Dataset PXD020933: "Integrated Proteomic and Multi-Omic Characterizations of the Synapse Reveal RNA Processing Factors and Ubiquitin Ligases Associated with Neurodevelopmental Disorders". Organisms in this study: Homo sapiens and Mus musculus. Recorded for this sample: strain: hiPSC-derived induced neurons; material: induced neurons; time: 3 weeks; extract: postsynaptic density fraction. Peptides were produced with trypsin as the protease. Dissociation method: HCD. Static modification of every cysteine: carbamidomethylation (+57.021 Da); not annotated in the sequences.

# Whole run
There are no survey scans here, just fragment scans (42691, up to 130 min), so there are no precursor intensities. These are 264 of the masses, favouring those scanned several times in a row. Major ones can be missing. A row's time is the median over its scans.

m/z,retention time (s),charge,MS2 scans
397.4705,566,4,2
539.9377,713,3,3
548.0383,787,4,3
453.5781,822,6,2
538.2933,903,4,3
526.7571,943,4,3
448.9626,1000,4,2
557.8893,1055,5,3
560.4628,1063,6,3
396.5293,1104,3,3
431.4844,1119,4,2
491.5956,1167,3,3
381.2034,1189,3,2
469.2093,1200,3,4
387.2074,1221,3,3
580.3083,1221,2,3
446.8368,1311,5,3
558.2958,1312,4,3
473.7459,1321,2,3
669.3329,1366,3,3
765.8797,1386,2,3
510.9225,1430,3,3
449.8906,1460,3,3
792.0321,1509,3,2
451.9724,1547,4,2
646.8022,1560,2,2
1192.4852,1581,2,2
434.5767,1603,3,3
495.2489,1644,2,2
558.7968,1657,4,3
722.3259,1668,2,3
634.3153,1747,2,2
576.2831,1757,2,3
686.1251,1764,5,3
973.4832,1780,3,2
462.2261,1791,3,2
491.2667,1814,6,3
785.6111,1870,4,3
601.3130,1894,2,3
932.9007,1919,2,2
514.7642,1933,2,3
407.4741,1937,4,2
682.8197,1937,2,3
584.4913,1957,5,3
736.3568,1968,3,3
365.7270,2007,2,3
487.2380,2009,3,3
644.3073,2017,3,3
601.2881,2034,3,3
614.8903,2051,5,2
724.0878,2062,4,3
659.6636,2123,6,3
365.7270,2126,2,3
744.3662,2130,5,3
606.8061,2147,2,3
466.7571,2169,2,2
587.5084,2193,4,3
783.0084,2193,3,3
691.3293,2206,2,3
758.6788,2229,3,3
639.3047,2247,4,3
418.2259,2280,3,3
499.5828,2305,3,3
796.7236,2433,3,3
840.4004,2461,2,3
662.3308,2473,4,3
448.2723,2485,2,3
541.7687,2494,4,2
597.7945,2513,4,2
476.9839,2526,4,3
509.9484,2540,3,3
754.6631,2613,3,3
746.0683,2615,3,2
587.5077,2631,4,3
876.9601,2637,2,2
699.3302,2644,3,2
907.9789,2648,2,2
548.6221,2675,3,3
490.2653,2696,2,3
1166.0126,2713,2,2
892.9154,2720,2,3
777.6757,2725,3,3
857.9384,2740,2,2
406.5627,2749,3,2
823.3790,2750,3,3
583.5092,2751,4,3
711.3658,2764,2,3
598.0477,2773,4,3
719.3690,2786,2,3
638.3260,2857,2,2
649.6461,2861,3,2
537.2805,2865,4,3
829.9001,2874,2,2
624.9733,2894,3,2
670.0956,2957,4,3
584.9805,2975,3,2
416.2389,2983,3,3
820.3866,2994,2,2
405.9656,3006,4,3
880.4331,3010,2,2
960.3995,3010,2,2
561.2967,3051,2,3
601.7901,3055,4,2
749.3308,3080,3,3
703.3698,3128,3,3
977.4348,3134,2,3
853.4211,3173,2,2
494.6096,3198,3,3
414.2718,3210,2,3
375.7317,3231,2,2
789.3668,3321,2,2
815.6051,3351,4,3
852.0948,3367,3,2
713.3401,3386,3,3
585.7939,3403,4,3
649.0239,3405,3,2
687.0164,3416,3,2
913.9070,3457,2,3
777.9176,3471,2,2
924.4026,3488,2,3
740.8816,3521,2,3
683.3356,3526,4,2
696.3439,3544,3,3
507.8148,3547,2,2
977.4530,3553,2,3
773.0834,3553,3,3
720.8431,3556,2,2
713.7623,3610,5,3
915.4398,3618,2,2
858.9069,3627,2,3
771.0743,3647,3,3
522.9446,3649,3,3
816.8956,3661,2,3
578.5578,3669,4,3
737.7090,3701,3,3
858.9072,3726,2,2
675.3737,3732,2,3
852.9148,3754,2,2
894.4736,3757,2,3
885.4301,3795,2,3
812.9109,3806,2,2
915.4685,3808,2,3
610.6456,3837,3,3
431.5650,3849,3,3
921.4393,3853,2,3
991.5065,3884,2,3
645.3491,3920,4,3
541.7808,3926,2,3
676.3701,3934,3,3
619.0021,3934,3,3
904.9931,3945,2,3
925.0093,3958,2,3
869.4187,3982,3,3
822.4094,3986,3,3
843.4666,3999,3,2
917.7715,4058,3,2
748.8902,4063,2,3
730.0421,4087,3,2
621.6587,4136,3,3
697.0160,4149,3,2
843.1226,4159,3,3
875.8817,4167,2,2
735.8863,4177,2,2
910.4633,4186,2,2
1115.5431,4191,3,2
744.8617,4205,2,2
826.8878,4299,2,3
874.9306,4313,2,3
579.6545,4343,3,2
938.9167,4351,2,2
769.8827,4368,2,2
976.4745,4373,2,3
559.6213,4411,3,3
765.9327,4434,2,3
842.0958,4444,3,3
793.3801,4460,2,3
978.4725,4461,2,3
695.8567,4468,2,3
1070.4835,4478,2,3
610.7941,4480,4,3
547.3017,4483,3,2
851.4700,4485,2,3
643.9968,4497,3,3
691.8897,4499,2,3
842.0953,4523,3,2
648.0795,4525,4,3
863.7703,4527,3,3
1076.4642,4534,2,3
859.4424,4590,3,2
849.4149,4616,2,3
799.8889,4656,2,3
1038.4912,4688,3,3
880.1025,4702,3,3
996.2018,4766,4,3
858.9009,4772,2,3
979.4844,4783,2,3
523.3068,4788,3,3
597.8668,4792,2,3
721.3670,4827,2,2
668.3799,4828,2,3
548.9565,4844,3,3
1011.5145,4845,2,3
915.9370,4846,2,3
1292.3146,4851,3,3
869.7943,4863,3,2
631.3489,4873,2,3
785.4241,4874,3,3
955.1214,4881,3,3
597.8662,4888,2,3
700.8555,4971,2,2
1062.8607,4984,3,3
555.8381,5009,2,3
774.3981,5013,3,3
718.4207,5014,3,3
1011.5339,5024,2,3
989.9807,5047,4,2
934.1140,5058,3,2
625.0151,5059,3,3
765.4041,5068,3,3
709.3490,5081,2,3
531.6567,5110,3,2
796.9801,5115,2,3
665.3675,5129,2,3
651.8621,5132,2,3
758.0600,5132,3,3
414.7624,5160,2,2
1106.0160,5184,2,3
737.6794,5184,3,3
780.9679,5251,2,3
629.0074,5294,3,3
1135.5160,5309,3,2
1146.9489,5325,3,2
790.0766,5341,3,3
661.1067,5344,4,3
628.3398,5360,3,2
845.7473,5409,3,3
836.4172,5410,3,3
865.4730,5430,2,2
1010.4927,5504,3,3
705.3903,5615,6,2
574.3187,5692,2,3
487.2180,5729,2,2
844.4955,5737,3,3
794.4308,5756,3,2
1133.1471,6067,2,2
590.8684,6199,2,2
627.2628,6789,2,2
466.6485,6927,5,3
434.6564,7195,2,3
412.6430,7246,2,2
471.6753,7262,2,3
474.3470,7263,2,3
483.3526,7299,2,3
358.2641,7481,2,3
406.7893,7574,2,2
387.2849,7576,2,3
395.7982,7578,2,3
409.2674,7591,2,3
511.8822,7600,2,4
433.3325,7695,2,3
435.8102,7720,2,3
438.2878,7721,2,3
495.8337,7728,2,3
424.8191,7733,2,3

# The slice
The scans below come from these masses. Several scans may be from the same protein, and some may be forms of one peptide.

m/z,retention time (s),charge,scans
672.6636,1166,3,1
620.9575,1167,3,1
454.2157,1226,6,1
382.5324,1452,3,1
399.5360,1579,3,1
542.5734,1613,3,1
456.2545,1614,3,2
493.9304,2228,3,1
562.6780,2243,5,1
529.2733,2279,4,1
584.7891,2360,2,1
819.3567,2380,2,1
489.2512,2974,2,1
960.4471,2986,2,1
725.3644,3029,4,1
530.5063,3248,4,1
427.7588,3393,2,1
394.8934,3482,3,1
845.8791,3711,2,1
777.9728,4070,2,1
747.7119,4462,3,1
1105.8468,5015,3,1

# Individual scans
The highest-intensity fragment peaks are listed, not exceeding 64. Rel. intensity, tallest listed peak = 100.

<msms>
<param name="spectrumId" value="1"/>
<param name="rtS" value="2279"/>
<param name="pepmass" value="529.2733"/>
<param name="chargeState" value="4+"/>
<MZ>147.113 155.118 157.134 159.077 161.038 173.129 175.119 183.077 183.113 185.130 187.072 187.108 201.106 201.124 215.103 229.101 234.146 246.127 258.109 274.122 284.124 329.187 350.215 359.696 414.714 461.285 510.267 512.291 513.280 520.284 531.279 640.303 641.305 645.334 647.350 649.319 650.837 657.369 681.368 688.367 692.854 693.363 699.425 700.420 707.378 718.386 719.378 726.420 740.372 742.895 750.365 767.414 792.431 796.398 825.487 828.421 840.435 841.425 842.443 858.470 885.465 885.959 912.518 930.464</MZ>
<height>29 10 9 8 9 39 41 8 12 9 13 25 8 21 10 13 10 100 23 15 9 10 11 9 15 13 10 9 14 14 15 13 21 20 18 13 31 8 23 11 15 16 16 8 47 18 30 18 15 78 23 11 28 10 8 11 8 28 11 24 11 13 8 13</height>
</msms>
Likeliest peptide: CIAGEVAIVRDPDAGEGTKR 99%
From: DmX-like protein 2 (DMXL2, Q8TDJ6)
Fragment assignments: 175.12 [y_1], 461.29 [y_4], 647.35 [y_6], 718.39 [y_7], 359.70 [y_7 2+], 930.46 [y_9], 650.84 [y_12 2+], 707.38 [y_13 2+], 742.90 [y_14 2+], 792.43 [y_15 2+], 885.47 [y_17 2+], 274.12 [b_2], 796.40 [b_8-H2O], 246.13 [a_2], 258.11 [internal AGE], 284.12 [internal PDA], 885.96 [y_17 2+ 13C]

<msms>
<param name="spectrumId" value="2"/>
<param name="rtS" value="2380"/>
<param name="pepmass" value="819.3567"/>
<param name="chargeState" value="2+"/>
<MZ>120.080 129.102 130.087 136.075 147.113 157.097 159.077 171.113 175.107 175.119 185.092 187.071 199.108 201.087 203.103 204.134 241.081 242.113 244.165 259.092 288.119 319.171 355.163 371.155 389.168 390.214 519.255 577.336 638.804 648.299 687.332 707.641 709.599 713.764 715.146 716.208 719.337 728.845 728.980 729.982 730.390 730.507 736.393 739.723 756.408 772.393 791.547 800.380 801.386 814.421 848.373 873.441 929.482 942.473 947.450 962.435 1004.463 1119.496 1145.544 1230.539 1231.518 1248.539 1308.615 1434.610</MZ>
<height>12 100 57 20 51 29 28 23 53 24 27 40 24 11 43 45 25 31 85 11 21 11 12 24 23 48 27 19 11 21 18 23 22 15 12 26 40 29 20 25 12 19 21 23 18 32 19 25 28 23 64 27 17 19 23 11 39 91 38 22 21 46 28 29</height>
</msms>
Likeliest peptide: unknown

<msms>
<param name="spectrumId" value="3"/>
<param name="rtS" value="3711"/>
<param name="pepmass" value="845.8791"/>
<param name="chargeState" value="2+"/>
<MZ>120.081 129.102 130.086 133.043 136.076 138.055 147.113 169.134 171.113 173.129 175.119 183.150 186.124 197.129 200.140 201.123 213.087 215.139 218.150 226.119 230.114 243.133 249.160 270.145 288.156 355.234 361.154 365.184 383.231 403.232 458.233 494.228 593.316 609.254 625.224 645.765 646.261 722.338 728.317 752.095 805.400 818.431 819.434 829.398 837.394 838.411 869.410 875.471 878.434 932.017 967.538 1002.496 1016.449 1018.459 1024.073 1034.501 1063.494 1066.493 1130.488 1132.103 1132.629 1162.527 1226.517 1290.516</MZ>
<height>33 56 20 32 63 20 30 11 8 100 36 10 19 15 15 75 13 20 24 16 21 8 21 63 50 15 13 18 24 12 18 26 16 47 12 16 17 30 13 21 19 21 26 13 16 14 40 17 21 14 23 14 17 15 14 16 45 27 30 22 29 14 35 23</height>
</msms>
Likeliest peptide: SLSLCNM[+15.9949]FLDEM[+15.9949]AK 99%
From: Nck-associated protein 1 (NCKAP1, Q9Y2A7)
Fragment assignments: 147.11 [y_1], 218.15 [y_2], 365.18 [y_3], 494.23 [y_4], 609.25 [y_5], 722.34 [y_6], 869.41 [y_7], 1016.45 [y_8], 1130.49 [y_9], 1290.52 [y_10], 645.77 [y_10 2+], 201.12 [b_2], 288.16 [b_3], 129.10 [y_1-H2O], 130.09 [y_1-NH3], 200.14 [y_2-H2O], 1066.49 [y_9-CH4SO], 1226.52 [y_10-CH4SO], 270.15 [b_3-H2O], 383.23 [b_4-H2O], 173.13 [a_2], 361.15 [internal SLC], 120.08 [imm(F)], 133.04 [imm(C(cam))], 646.26 [y_10 2+ 13C]

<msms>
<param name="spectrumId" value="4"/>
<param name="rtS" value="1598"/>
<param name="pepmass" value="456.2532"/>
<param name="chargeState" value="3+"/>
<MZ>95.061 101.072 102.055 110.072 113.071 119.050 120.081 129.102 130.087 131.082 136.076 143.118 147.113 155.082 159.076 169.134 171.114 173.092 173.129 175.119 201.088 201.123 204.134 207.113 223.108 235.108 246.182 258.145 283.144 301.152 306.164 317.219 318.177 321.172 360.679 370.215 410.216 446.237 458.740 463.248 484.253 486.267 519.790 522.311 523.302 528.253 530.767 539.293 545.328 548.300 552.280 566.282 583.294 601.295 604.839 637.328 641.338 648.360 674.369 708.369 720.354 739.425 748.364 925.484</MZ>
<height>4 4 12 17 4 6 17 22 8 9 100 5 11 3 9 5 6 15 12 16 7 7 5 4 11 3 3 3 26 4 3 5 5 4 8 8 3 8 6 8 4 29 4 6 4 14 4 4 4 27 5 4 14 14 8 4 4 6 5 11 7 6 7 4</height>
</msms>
Likeliest peptide: ASLGLADHRELGK 99%
From: Nck-associated protein 1 (NCKAP1, Q9Y2A7)
Fragment assignments: 147.11 [y_1], 204.13 [y_2], 317.22 [y_3], 739.43 [y_6], 370.22 [y_6 2+], 925.48 [y_8], 463.25 [y_8 2+], 519.79 [y_9 2+], 548.30 [y_10 2+], 604.84 [y_11 2+], 648.36 [y_12 2+], 159.08 [b_2], 129.10 [y_1-H2O], 130.09 [y_1-NH3], 539.29 [y_10-H2O 2+], 131.08 [a_2], 258.15 [internal SLG], 102.06 [imm(E)], 110.07 [imm(H)]

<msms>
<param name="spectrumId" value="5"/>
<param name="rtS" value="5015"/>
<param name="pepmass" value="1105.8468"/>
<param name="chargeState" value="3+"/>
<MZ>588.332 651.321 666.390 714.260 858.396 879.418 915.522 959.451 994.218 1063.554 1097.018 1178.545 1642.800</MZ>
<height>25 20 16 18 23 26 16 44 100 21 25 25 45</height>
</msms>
Likeliest peptide: ASDPNM[+15.9949]LLTPQEEDDPEGDTEVDVIAEQLK as its M+1 isotope 60%; else anything else 40%
From: DmX-like protein 2 (DMXL2, Q8TDJ6), if the peptide is right
Fragment assignments: 588.33 [y_5], 915.52 [y_8], 1642.80 [y_15], 879.42 [y_16 2+], 1178.55 [y_21 2+], 858.40 [b_8], 959.45 [b_9]

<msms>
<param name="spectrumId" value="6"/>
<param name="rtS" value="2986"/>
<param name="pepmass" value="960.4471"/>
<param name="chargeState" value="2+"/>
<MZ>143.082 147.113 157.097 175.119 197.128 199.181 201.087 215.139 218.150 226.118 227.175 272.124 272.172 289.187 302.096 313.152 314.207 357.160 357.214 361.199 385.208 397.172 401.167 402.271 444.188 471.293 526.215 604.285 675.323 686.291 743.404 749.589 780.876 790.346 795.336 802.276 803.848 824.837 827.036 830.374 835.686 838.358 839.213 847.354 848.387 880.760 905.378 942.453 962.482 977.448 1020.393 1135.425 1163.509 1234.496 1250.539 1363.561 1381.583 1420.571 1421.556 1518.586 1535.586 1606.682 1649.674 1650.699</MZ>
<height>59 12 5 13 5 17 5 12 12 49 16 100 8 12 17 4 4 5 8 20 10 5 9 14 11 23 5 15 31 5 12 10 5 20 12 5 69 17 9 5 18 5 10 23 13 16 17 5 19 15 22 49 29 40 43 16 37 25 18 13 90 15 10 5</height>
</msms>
Likeliest peptide: LLSPQMSGEEEDSDLAAK 99%
From: Huntingtin (HTT, P42858)
Fragment assignments: 147.11 [y_1], 218.15 [y_2], 289.19 [y_3], 402.27 [y_4], 977.45 [y_9], 1163.51 [y_11], 1250.54 [y_12], 1381.58 [y_13], 1606.68 [y_15], 803.85 [y_15 2+], 227.18 [b_2], 314.21 [b_3], 1363.56 [y_13-H2O], 795.34 [y_15-NH3 2+], 838.36 [y_16-H2O 2+], 199.18 [a_2], 313.15 [internal SPQ], 357.16 [internal PQM], 444.19 [internal SPQM]

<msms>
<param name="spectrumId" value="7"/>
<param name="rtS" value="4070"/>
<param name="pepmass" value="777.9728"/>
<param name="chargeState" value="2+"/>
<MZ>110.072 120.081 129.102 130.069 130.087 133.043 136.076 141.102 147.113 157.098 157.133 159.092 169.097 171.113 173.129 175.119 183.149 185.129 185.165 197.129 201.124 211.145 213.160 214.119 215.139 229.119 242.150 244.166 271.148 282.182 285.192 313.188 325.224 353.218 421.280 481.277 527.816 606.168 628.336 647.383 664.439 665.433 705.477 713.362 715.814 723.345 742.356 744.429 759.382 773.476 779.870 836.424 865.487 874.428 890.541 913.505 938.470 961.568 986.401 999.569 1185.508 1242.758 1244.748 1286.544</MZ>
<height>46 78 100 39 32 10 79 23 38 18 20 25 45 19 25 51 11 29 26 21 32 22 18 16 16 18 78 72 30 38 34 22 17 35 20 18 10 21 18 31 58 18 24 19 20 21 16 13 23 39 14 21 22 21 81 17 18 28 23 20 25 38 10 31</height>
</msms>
Likeliest peptide: LAGAPALAPEPPLIPK 90%
From: WD repeat-containing protein 81 (WDR81, Q562E7)
Fragment assignments: 147.11 [y_1], 244.17 [y_2], 664.44 [y_6], 890.54 [y_8], 961.57 [y_9], 1242.76 [y_12], 185.13 [b_2], 242.15 [b_3], 313.19 [b_4], 481.28 [b_6], 129.10 [y_1-H2O], 130.09 [y_1-NH3], 647.38 [b_8-H2O], 157.13 [a_2], 285.19 [a_4], 282.18 [internal PAL], 353.22 [internal APAL], 421.28 [internal PPLI]

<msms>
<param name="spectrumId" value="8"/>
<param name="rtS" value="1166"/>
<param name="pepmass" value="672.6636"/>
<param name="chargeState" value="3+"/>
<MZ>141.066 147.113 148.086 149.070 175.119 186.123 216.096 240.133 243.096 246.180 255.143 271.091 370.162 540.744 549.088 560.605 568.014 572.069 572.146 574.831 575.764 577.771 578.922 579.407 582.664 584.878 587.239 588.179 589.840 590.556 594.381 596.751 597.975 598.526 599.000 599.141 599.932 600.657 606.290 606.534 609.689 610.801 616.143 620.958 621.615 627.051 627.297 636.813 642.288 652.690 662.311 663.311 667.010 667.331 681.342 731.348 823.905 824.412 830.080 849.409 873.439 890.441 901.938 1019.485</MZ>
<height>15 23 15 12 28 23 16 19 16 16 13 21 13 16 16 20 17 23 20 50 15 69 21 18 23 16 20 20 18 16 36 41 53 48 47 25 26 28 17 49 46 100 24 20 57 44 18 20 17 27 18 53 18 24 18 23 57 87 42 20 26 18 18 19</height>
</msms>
Likeliest peptide: unassigned

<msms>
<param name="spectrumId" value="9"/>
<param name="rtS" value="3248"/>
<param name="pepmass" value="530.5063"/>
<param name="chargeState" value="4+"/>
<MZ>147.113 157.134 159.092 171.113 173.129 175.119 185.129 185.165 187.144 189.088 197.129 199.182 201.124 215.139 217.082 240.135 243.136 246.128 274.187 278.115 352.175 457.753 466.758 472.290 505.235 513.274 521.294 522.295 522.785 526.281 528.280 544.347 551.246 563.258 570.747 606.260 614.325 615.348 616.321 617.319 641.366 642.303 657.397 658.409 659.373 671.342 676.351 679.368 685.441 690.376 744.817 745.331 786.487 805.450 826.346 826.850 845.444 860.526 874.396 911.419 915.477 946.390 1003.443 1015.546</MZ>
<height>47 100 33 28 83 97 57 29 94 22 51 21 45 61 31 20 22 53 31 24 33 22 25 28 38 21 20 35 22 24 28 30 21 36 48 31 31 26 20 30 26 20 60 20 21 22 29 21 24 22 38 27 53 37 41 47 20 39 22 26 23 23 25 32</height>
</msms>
Likeliest peptide: AIIGLYNYAHEMTHGASDR 99%
From: Nck-associated protein 1 (NCKAP1, Q9Y2A7)
Fragment assignments: 175.12 [y_1], 505.24 [y_5], 642.30 [y_6], 874.40 [y_8], 1003.44 [y_9], 570.75 [y_10 2+], 606.26 [y_11 2+], 744.82 [y_13 2+], 826.35 [y_14 2+], 551.25 [y_14 3+], 911.42 [y_16 2+], 185.13 [b_2], 157.13 [a_2], 826.85 [y_14 2+ 13C]

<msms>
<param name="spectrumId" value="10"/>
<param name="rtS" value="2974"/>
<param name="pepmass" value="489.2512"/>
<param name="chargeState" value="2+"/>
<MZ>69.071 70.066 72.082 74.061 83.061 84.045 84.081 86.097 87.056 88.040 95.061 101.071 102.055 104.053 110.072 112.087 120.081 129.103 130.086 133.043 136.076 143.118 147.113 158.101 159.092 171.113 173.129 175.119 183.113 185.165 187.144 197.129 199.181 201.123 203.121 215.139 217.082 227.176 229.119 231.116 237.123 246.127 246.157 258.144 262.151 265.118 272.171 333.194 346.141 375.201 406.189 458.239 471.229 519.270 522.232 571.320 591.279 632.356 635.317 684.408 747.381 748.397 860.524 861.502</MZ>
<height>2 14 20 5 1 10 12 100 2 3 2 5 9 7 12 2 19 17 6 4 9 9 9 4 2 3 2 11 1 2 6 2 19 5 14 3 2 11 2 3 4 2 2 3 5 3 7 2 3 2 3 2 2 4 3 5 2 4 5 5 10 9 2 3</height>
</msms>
Likeliest peptide: MVDILACR 99%
From: Huntingtin (HTT, P42858)
Fragment assignments: 175.12 [y_1], 406.19 [y_3], 519.27 [y_4], 632.36 [y_5], 747.38 [y_6], 231.12 [b_2], 346.14 [b_3], 203.12 [a_2], 72.08 [imm(V)], 86.10 [imm(L/I)], 88.04 [imm(D)], 104.05 [imm(M)], 112.09 [imm(R-NH3)], 133.04 [imm(C(cam))]
Likely also present: LLILM[+15.9949]EAR (2+, m/z 487.79): 227.18 [b_2], 246.16 [y_2], 375.20 [y_3], 522.23 [y_4], 635.32 [y_5], 748.40 [y_6]

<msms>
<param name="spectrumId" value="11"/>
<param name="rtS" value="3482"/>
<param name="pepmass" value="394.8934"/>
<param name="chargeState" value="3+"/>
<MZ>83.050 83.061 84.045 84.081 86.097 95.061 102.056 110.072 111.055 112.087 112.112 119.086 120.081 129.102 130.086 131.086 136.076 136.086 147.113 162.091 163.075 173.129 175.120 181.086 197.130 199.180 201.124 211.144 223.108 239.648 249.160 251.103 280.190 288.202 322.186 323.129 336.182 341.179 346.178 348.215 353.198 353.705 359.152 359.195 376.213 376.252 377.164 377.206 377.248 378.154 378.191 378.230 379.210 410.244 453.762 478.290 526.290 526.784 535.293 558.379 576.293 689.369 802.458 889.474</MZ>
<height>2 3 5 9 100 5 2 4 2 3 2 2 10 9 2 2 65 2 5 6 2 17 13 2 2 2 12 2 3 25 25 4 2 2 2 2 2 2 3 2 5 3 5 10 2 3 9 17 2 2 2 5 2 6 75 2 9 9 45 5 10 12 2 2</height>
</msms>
Likeliest peptide: LYSLLDRFR 99%
From: Huntingtin (HTT, P42858)
Fragment assignments: 175.12 [y_1], 322.19 [y_2], 478.29 [y_3], 239.65 [y_3 2+], 353.71 [y_5 2+], 410.24 [y_6 2+], 453.76 [y_7 2+], 535.29 [y_8 2+], 576.29 [y_4-NH3], 689.37 [y_5-NH3], 802.46 [y_6-NH3], 889.47 [y_7-NH3], 526.29 [y_8-H2O 2+], 526.78 [y_8-NH3 2+], 346.18 [b_3-H2O], 249.16 [a_2], 173.13 [internal SL-CO], 201.12 [internal SL], 223.11 [internal YS-CO], 251.10 [internal YS], 86.10 [imm(L/I)], 112.09 [imm(R-NH3)], 120.08 [imm(F)], 136.08 [imm(Y)]

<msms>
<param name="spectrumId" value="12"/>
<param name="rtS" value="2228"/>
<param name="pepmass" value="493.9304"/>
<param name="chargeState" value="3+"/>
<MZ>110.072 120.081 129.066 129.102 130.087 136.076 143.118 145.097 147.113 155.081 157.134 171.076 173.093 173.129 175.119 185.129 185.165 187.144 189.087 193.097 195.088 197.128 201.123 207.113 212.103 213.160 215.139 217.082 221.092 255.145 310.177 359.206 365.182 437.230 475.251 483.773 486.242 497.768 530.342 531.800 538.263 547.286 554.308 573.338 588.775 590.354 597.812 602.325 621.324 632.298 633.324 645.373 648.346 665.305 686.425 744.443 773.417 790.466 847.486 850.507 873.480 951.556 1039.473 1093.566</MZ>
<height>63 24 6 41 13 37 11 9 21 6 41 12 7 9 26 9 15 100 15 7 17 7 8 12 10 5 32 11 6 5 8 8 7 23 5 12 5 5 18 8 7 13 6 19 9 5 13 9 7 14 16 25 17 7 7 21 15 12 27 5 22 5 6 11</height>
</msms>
Likeliest peptide: TLATGYEVDGGKLR 99%
From: DmX-like protein 2 (DMXL2, Q8TDJ6)
Fragment assignments: 175.12 [y_1], 530.34 [y_5], 645.37 [y_6], 744.44 [y_7], 873.48 [y_8], 1093.57 [y_10], 547.29 [y_10 2+], 597.81 [y_11 2+], 633.32 [y_12 2+], 215.14 [b_2], 197.13 [b_2-H2O], 187.14 [a_2], 136.08 [imm(Y)]

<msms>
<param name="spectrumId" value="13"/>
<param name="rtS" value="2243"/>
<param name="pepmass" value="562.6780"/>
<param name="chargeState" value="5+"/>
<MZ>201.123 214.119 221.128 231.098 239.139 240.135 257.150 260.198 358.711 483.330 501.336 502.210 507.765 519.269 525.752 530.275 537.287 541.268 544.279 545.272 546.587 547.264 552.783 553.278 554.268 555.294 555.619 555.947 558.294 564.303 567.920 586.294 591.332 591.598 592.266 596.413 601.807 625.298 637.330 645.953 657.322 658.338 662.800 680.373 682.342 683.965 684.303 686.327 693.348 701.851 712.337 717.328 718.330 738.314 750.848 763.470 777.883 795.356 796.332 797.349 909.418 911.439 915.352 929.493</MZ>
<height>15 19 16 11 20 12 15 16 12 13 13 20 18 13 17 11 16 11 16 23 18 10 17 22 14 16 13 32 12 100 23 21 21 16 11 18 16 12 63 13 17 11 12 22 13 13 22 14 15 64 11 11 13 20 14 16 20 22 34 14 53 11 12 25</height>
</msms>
Likeliest peptide: KAIIGLYNYAHEM[+15.9949]THGASDREYPR as its M+1 isotope 65%; else anything else 35%
From: Nck-associated protein 1 (NCKAP1, Q9Y2A7), if the peptide is right
Fragment assignments: 525.75 [y_9 2+], 718.33 [y_12 2+], 567.92 [y_14 3+], 591.60 [y_15 3+], 645.95 [y_16 3+], 683.97 [y_17 3+], 738.31 [y_18 3+], 483.33 [b_5], 596.41 [b_6], 541.27 [b_14 3+], 686.33 [y_12-CH4SO 2+], 684.30 [y_17 3+ 13C]

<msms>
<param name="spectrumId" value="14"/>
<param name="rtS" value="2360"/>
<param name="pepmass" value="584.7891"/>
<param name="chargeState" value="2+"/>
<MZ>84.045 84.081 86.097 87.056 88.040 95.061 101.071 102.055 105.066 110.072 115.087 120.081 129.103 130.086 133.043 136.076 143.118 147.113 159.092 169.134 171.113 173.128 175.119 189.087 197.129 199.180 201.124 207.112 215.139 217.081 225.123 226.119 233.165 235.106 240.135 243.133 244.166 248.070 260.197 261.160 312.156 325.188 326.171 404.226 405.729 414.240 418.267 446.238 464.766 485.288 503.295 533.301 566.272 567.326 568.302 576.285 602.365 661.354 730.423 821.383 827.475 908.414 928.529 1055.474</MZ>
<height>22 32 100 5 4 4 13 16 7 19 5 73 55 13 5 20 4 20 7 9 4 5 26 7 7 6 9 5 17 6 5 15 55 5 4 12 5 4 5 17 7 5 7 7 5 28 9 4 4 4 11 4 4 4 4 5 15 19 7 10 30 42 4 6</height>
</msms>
Likeliest peptide: LFSCGADGTLK 99%
From: DmX-like protein 2 (DMXL2, Q8TDJ6)
Fragment assignments: 147.11 [y_1], 260.20 [y_2], 418.27 [y_4], 661.35 [y_7], 821.38 [y_8], 908.41 [y_9], 1055.47 [y_10], 261.16 [b_2], 129.10 [y_1-H2O], 130.09 [y_1-NH3], 233.17 [a_2], 197.13 [internal TL-H2O], 207.11 [internal FS-CO], 215.14 [internal TL], 235.11 [internal FS], 248.07 [internal SC], 84.08 [imm(K-NH3)], 86.10 [imm(L/I)], 88.04 [imm(D)], 120.08 [imm(F)], 133.04 [imm(C(cam))]

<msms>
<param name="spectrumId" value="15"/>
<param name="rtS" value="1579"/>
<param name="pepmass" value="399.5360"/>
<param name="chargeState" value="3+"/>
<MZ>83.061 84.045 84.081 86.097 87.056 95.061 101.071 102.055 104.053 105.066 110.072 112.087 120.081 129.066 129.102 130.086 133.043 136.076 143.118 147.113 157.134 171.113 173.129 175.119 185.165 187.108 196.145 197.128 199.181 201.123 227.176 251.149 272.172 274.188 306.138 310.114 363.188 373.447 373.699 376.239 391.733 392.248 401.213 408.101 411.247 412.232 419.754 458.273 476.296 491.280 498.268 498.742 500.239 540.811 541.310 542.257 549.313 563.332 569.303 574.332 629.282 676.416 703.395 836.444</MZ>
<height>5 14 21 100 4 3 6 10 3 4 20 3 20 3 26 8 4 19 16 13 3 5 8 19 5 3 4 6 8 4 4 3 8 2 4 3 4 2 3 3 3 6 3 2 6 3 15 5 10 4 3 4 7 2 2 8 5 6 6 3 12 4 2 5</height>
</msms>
Likeliest peptide: LSCCLYKPR 99%
From: ATPase MORC2 (MORC2, Q9Y6X9) (or a close relative)
Fragment assignments: 175.12 [y_1], 272.17 [y_2], 563.33 [y_4], 676.42 [y_5], 836.44 [y_6], 498.74 [y_7 2+], 542.26 [y_8 2+], 201.12 [b_2], 173.13 [a_2], 408.10 [internal SCC], 84.08 [imm(K-NH3)], 86.10 [imm(L/I)], 112.09 [imm(R-NH3)], 133.04 [imm(C(cam))], 136.08 [imm(Y)]

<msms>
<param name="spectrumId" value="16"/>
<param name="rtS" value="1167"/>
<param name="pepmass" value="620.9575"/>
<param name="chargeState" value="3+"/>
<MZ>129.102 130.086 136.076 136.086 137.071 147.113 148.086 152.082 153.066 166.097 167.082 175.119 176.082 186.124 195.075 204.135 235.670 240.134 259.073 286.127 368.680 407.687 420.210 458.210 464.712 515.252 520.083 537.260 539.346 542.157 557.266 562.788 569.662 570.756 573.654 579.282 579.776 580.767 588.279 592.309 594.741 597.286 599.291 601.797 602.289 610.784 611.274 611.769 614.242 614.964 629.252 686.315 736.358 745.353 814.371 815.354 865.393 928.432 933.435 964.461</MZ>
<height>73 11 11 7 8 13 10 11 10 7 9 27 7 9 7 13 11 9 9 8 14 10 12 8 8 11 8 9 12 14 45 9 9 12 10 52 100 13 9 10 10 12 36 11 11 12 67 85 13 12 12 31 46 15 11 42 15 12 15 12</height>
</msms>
Likeliest peptide: LRDGDSTSTLEEHSEGK 99%
From: Huntingtin (HTT, P42858)
Fragment assignments: 147.11 [y_1], 204.14 [y_2], 420.21 [y_4], 686.32 [y_6], 815.35 [y_7], 928.43 [y_8], 515.25 [y_9 2+], 557.27 [b_5], 745.35 [b_7], 933.44 [b_9], 588.28 [b_11 2+], 129.10 [y_1-H2O], 130.09 [y_1-NH3], 186.12 [y_2-H2O], 865.39 [y_16-H2O 2+], 814.37 [b_8-H2O], 407.69 [b_8-H2O 2+], 458.21 [b_9-H2O 2+], 579.28 [b_11-H2O 2+], 579.78 [b_11-NH3 2+], 614.96 [precursor-H2O 3+]

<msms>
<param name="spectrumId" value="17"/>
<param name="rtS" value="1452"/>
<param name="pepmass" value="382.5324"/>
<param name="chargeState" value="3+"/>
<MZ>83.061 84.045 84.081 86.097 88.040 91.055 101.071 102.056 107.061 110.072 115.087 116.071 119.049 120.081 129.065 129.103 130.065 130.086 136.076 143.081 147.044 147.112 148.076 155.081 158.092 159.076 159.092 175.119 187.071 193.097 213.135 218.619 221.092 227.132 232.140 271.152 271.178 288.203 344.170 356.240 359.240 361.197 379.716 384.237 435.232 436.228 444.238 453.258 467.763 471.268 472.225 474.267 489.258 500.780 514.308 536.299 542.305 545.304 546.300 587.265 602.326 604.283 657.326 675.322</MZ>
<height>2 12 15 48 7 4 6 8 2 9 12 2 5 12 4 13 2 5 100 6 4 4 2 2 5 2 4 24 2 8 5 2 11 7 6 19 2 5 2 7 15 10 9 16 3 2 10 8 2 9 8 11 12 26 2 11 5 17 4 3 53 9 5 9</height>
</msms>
Likeliest peptide: RNLSADQWR 99%
From: Nck-associated protein 1 (NCKAP1, Q9Y2A7)
Fragment assignments: 175.12 [y_1], 361.20 [y_2], 489.26 [y_3], 604.28 [y_4], 675.32 [y_5], 271.15 [b_2], 384.24 [b_3], 471.27 [b_4], 542.31 [b_5], 657.33 [b_6], 158.09 [y_1-NH3], 344.17 [y_2-NH3], 453.26 [b_4-H2O], 227.13 [b_4-H2O 2+], 356.24 [a_3], 514.31 [a_5], 84.05 [imm(Q-NH3)], 86.10 [imm(L/I)], 88.04 [imm(D)], 101.07 [imm(Q)], 159.09 [imm(W)]

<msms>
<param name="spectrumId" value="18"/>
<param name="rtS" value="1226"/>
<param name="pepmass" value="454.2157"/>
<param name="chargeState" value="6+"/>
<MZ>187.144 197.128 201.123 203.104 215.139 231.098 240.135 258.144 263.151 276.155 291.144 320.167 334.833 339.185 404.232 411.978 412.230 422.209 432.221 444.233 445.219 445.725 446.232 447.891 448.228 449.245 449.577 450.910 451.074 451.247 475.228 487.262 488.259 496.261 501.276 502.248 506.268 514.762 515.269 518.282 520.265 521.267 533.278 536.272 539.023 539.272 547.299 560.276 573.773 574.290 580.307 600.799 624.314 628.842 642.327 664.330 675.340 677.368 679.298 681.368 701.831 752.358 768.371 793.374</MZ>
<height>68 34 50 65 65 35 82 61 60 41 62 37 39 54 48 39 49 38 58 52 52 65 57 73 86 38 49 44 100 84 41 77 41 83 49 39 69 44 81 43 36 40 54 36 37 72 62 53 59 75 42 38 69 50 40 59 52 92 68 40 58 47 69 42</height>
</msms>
Likeliest peptide: DSHHTLLHQEGMSVGSPHGSQPHSR as its M+2 isotope 55%; else anything else 45%
From: DmX-like protein 2 (DMXL2, Q8TDJ6), if the peptide is right
Fragment assignments: 496.26 [y_4], 624.31 [y_5], 768.37 [y_7], 334.83 [y_9 3+], 573.77 [y_11 2+]

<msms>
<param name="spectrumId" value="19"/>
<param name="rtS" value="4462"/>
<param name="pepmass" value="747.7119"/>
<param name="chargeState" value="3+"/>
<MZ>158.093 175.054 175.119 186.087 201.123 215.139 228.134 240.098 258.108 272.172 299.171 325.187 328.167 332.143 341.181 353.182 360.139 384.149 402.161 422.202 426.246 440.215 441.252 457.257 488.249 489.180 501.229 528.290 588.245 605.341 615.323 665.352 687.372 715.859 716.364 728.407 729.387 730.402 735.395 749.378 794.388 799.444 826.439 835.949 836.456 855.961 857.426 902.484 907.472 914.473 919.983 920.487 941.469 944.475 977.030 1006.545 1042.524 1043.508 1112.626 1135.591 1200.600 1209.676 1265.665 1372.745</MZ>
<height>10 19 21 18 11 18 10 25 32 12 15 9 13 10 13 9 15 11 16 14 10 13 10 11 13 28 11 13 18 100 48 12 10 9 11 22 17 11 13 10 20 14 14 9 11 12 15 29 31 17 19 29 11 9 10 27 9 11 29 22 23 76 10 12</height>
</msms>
Likeliest peptide: NASEVPMVLVGTQDAISAANPR as its M+1 isotope 55%; else NASEVPMVLVGTQ[+0.9840]DAISAANPR 15%; else anything else 30%
From: Arf-GAP with GTPase, ANK repeat and PH domain-containing protein 3 (AGAP3, Q96P47), if the peptide is right
Fragment assignments, assuming the first: 175.12 [y_1], 272.17 [y_2], 457.26 [y_4], 528.29 [y_5], 615.32 [y_6], 728.41 [y_7], 799.44 [y_8], 914.47 [y_9], 1042.52 [y_10], 1200.60 [y_12], 186.09 [b_2], 402.16 [b_4], 501.23 [b_5], 941.47 [b_9], 384.15 [b_4-H2O], 158.09 [a_2], 328.17 [internal VPM], 441.25 [internal PMVL]

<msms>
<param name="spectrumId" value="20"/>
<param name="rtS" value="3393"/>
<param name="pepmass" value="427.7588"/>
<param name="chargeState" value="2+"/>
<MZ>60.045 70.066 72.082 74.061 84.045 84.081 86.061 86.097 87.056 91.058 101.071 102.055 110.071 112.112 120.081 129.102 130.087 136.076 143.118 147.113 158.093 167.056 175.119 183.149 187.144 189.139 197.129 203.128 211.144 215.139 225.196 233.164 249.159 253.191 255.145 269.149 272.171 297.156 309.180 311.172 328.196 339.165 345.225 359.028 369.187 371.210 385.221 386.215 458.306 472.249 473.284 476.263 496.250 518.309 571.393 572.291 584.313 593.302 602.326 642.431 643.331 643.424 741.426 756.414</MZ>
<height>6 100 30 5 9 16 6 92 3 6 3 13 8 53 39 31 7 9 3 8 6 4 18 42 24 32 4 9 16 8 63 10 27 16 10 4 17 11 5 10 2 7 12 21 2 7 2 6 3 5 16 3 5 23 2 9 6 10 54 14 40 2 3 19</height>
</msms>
Likeliest peptide: DPALLGLR 90%
From: Puratrophin-1 (PLEKHG4, Q58EX7)
Fragment assignments: 175.12 [y_1], 345.23 [y_3], 458.31 [y_4], 571.39 [y_5], 642.43 [y_6], 158.09 [y_1-NH3], 328.20 [y_3-NH3], 70.07 [imm(P)], 86.10 [imm(L/I)]

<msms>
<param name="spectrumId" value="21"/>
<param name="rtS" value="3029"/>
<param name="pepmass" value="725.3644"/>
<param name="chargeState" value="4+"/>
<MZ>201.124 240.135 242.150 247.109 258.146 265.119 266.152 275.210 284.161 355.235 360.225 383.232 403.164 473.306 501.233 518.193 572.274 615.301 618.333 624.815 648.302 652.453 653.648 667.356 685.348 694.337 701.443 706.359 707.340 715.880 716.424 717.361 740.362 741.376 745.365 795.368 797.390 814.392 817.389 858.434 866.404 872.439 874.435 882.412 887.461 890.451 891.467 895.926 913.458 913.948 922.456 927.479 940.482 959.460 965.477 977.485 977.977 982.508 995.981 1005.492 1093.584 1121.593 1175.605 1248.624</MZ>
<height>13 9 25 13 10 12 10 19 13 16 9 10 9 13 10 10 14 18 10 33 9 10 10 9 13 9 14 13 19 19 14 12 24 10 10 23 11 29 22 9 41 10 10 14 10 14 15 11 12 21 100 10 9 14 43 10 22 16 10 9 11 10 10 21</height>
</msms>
Likeliest peptide: TQDGVALEIQPLNSQEGIDNEEKDKK 90%
From: Plasma membrane calcium-transporting ATPase 4 (ATP2B4, P23634)
Fragment assignments: 275.21 [y_2], 890.45 [y_7], 1005.49 [y_8], 1175.61 [y_10], 817.39 [y_14 2+], 922.46 [y_16 2+], 615.30 [y_16 3+], 501.23 [b_5], 572.27 [b_6], 685.35 [b_7], 814.39 [b_8], 927.48 [b_9], 872.44 [y_7-H2O], 913.46 [y_16-H2O 2+], 913.95 [y_16-NH3 2+], 977.49 [y_17-H2O 2+], 977.98 [y_17-NH3 2+], 1248.62 [b_12-NH3]

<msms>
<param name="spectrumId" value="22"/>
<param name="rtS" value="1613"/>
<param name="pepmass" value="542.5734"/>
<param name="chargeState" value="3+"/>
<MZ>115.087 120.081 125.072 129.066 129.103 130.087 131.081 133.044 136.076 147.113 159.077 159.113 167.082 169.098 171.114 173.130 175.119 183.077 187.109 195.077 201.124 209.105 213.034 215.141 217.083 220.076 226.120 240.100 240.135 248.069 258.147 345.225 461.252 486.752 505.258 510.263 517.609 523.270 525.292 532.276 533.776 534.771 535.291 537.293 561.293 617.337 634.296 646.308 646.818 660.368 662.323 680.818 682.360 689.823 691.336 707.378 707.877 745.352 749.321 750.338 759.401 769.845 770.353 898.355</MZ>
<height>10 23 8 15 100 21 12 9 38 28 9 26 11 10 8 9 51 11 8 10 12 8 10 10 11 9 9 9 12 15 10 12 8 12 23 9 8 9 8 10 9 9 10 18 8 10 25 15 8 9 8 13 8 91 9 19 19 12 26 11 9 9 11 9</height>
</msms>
Likeliest peptide: SCSGRDTLDECGLR 99%
From: DmX-like protein 2 (DMXL2, Q8TDJ6)
Fragment assignments: 175.12 [y_1], 345.23 [y_3], 505.26 [y_4], 634.30 [y_5], 749.32 [y_6], 646.31 [y_11 2+], 689.82 [y_12 2+], 769.85 [y_13 2+], 248.07 [b_2], 680.82 [y_12-H2O 2+], 220.08 [a_2], 133.04 [imm(C(cam))], 770.35 [y_13 2+ 13C]

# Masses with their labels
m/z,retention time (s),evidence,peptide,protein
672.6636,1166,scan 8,unknown,-
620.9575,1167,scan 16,LRDGDSTSTLEEHSEGK,HTT
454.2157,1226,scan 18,DSHHTLLHQEGMSVGSPHGSQPHSR as its M+2 isotope (uncertain),"DMXL2, if the peptide is right"
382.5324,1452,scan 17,RNLSADQWR,NCKAP1
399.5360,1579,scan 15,LSCCLYKPR,MORC2 (or a close relative)
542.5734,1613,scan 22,SCSGRDTLDECGLR,DMXL2
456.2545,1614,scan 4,ASLGLADHRELGK,NCKAP1
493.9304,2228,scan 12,TLATGYEVDGGKLR,DMXL2
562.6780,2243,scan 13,KAIIGLYNYAHEM[+15.9949]THGASDREYPR as its M+1 isotope (uncertain),"NCKAP1, if the peptide is right"
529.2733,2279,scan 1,CIAGEVAIVRDPDAGEGTKR,DMXL2
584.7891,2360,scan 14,LFSCGADGTLK,DMXL2
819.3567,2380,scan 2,unknown,-
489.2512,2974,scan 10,MVDILACR,HTT
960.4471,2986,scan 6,LLSPQMSGEEEDSDLAAK,HTT
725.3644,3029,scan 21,TQDGVALEIQPLNSQEGIDNEEKDKK,ATP2B4
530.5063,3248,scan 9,AIIGLYNYAHEMTHGASDR,NCKAP1
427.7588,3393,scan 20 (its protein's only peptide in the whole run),DPALLGLR,PLEKHG4 (rests on one peptide)
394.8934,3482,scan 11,LYSLLDRFR,HTT
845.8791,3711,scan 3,SLSLCNM[+15.9949]FLDEM[+15.9949]AK,NCKAP1
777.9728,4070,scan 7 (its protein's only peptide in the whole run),LAGAPALAPEPPLIPK,WDR81 (rests on one peptide)
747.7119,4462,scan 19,NASEVPMVLVGTQDAISAANPR as its M+1 isotope (uncertain),"AGAP3, if the peptide is right"
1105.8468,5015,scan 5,ASDPNM[+15.9949]LLTPQEEDDPEGDTEVDVIAEQLK as its M+1 isotope (uncertain),"DMXL2, if the peptide is right"

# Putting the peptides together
- Scans 1, 12, 14 and 22: 4 peptides of DmX-like protein 2 (DMXL2, Q8TDJ6). These scans cover residues 1374-1393, 1555-1568, 2057-2070 and 3008-3018 of its 3036 residues. Scans 5 and 18 may belong here too.
- Scans 3, 4, 9 and 17: 4 peptides of Nck-associated protein 1 (NCKAP1, Q9Y2A7). These scans cover residues 155-173, 217-225, 502-514 and 595-608 of its 1128 residues. Scan 13 may belong here too.
- Scans 6, 10, 11 and 16: 4 peptides of Huntingtin (HTT, P42858). These scans cover residues 1714-1730, 1868-1885, 2007-2014 and 2055-2063 of its 3142 residues.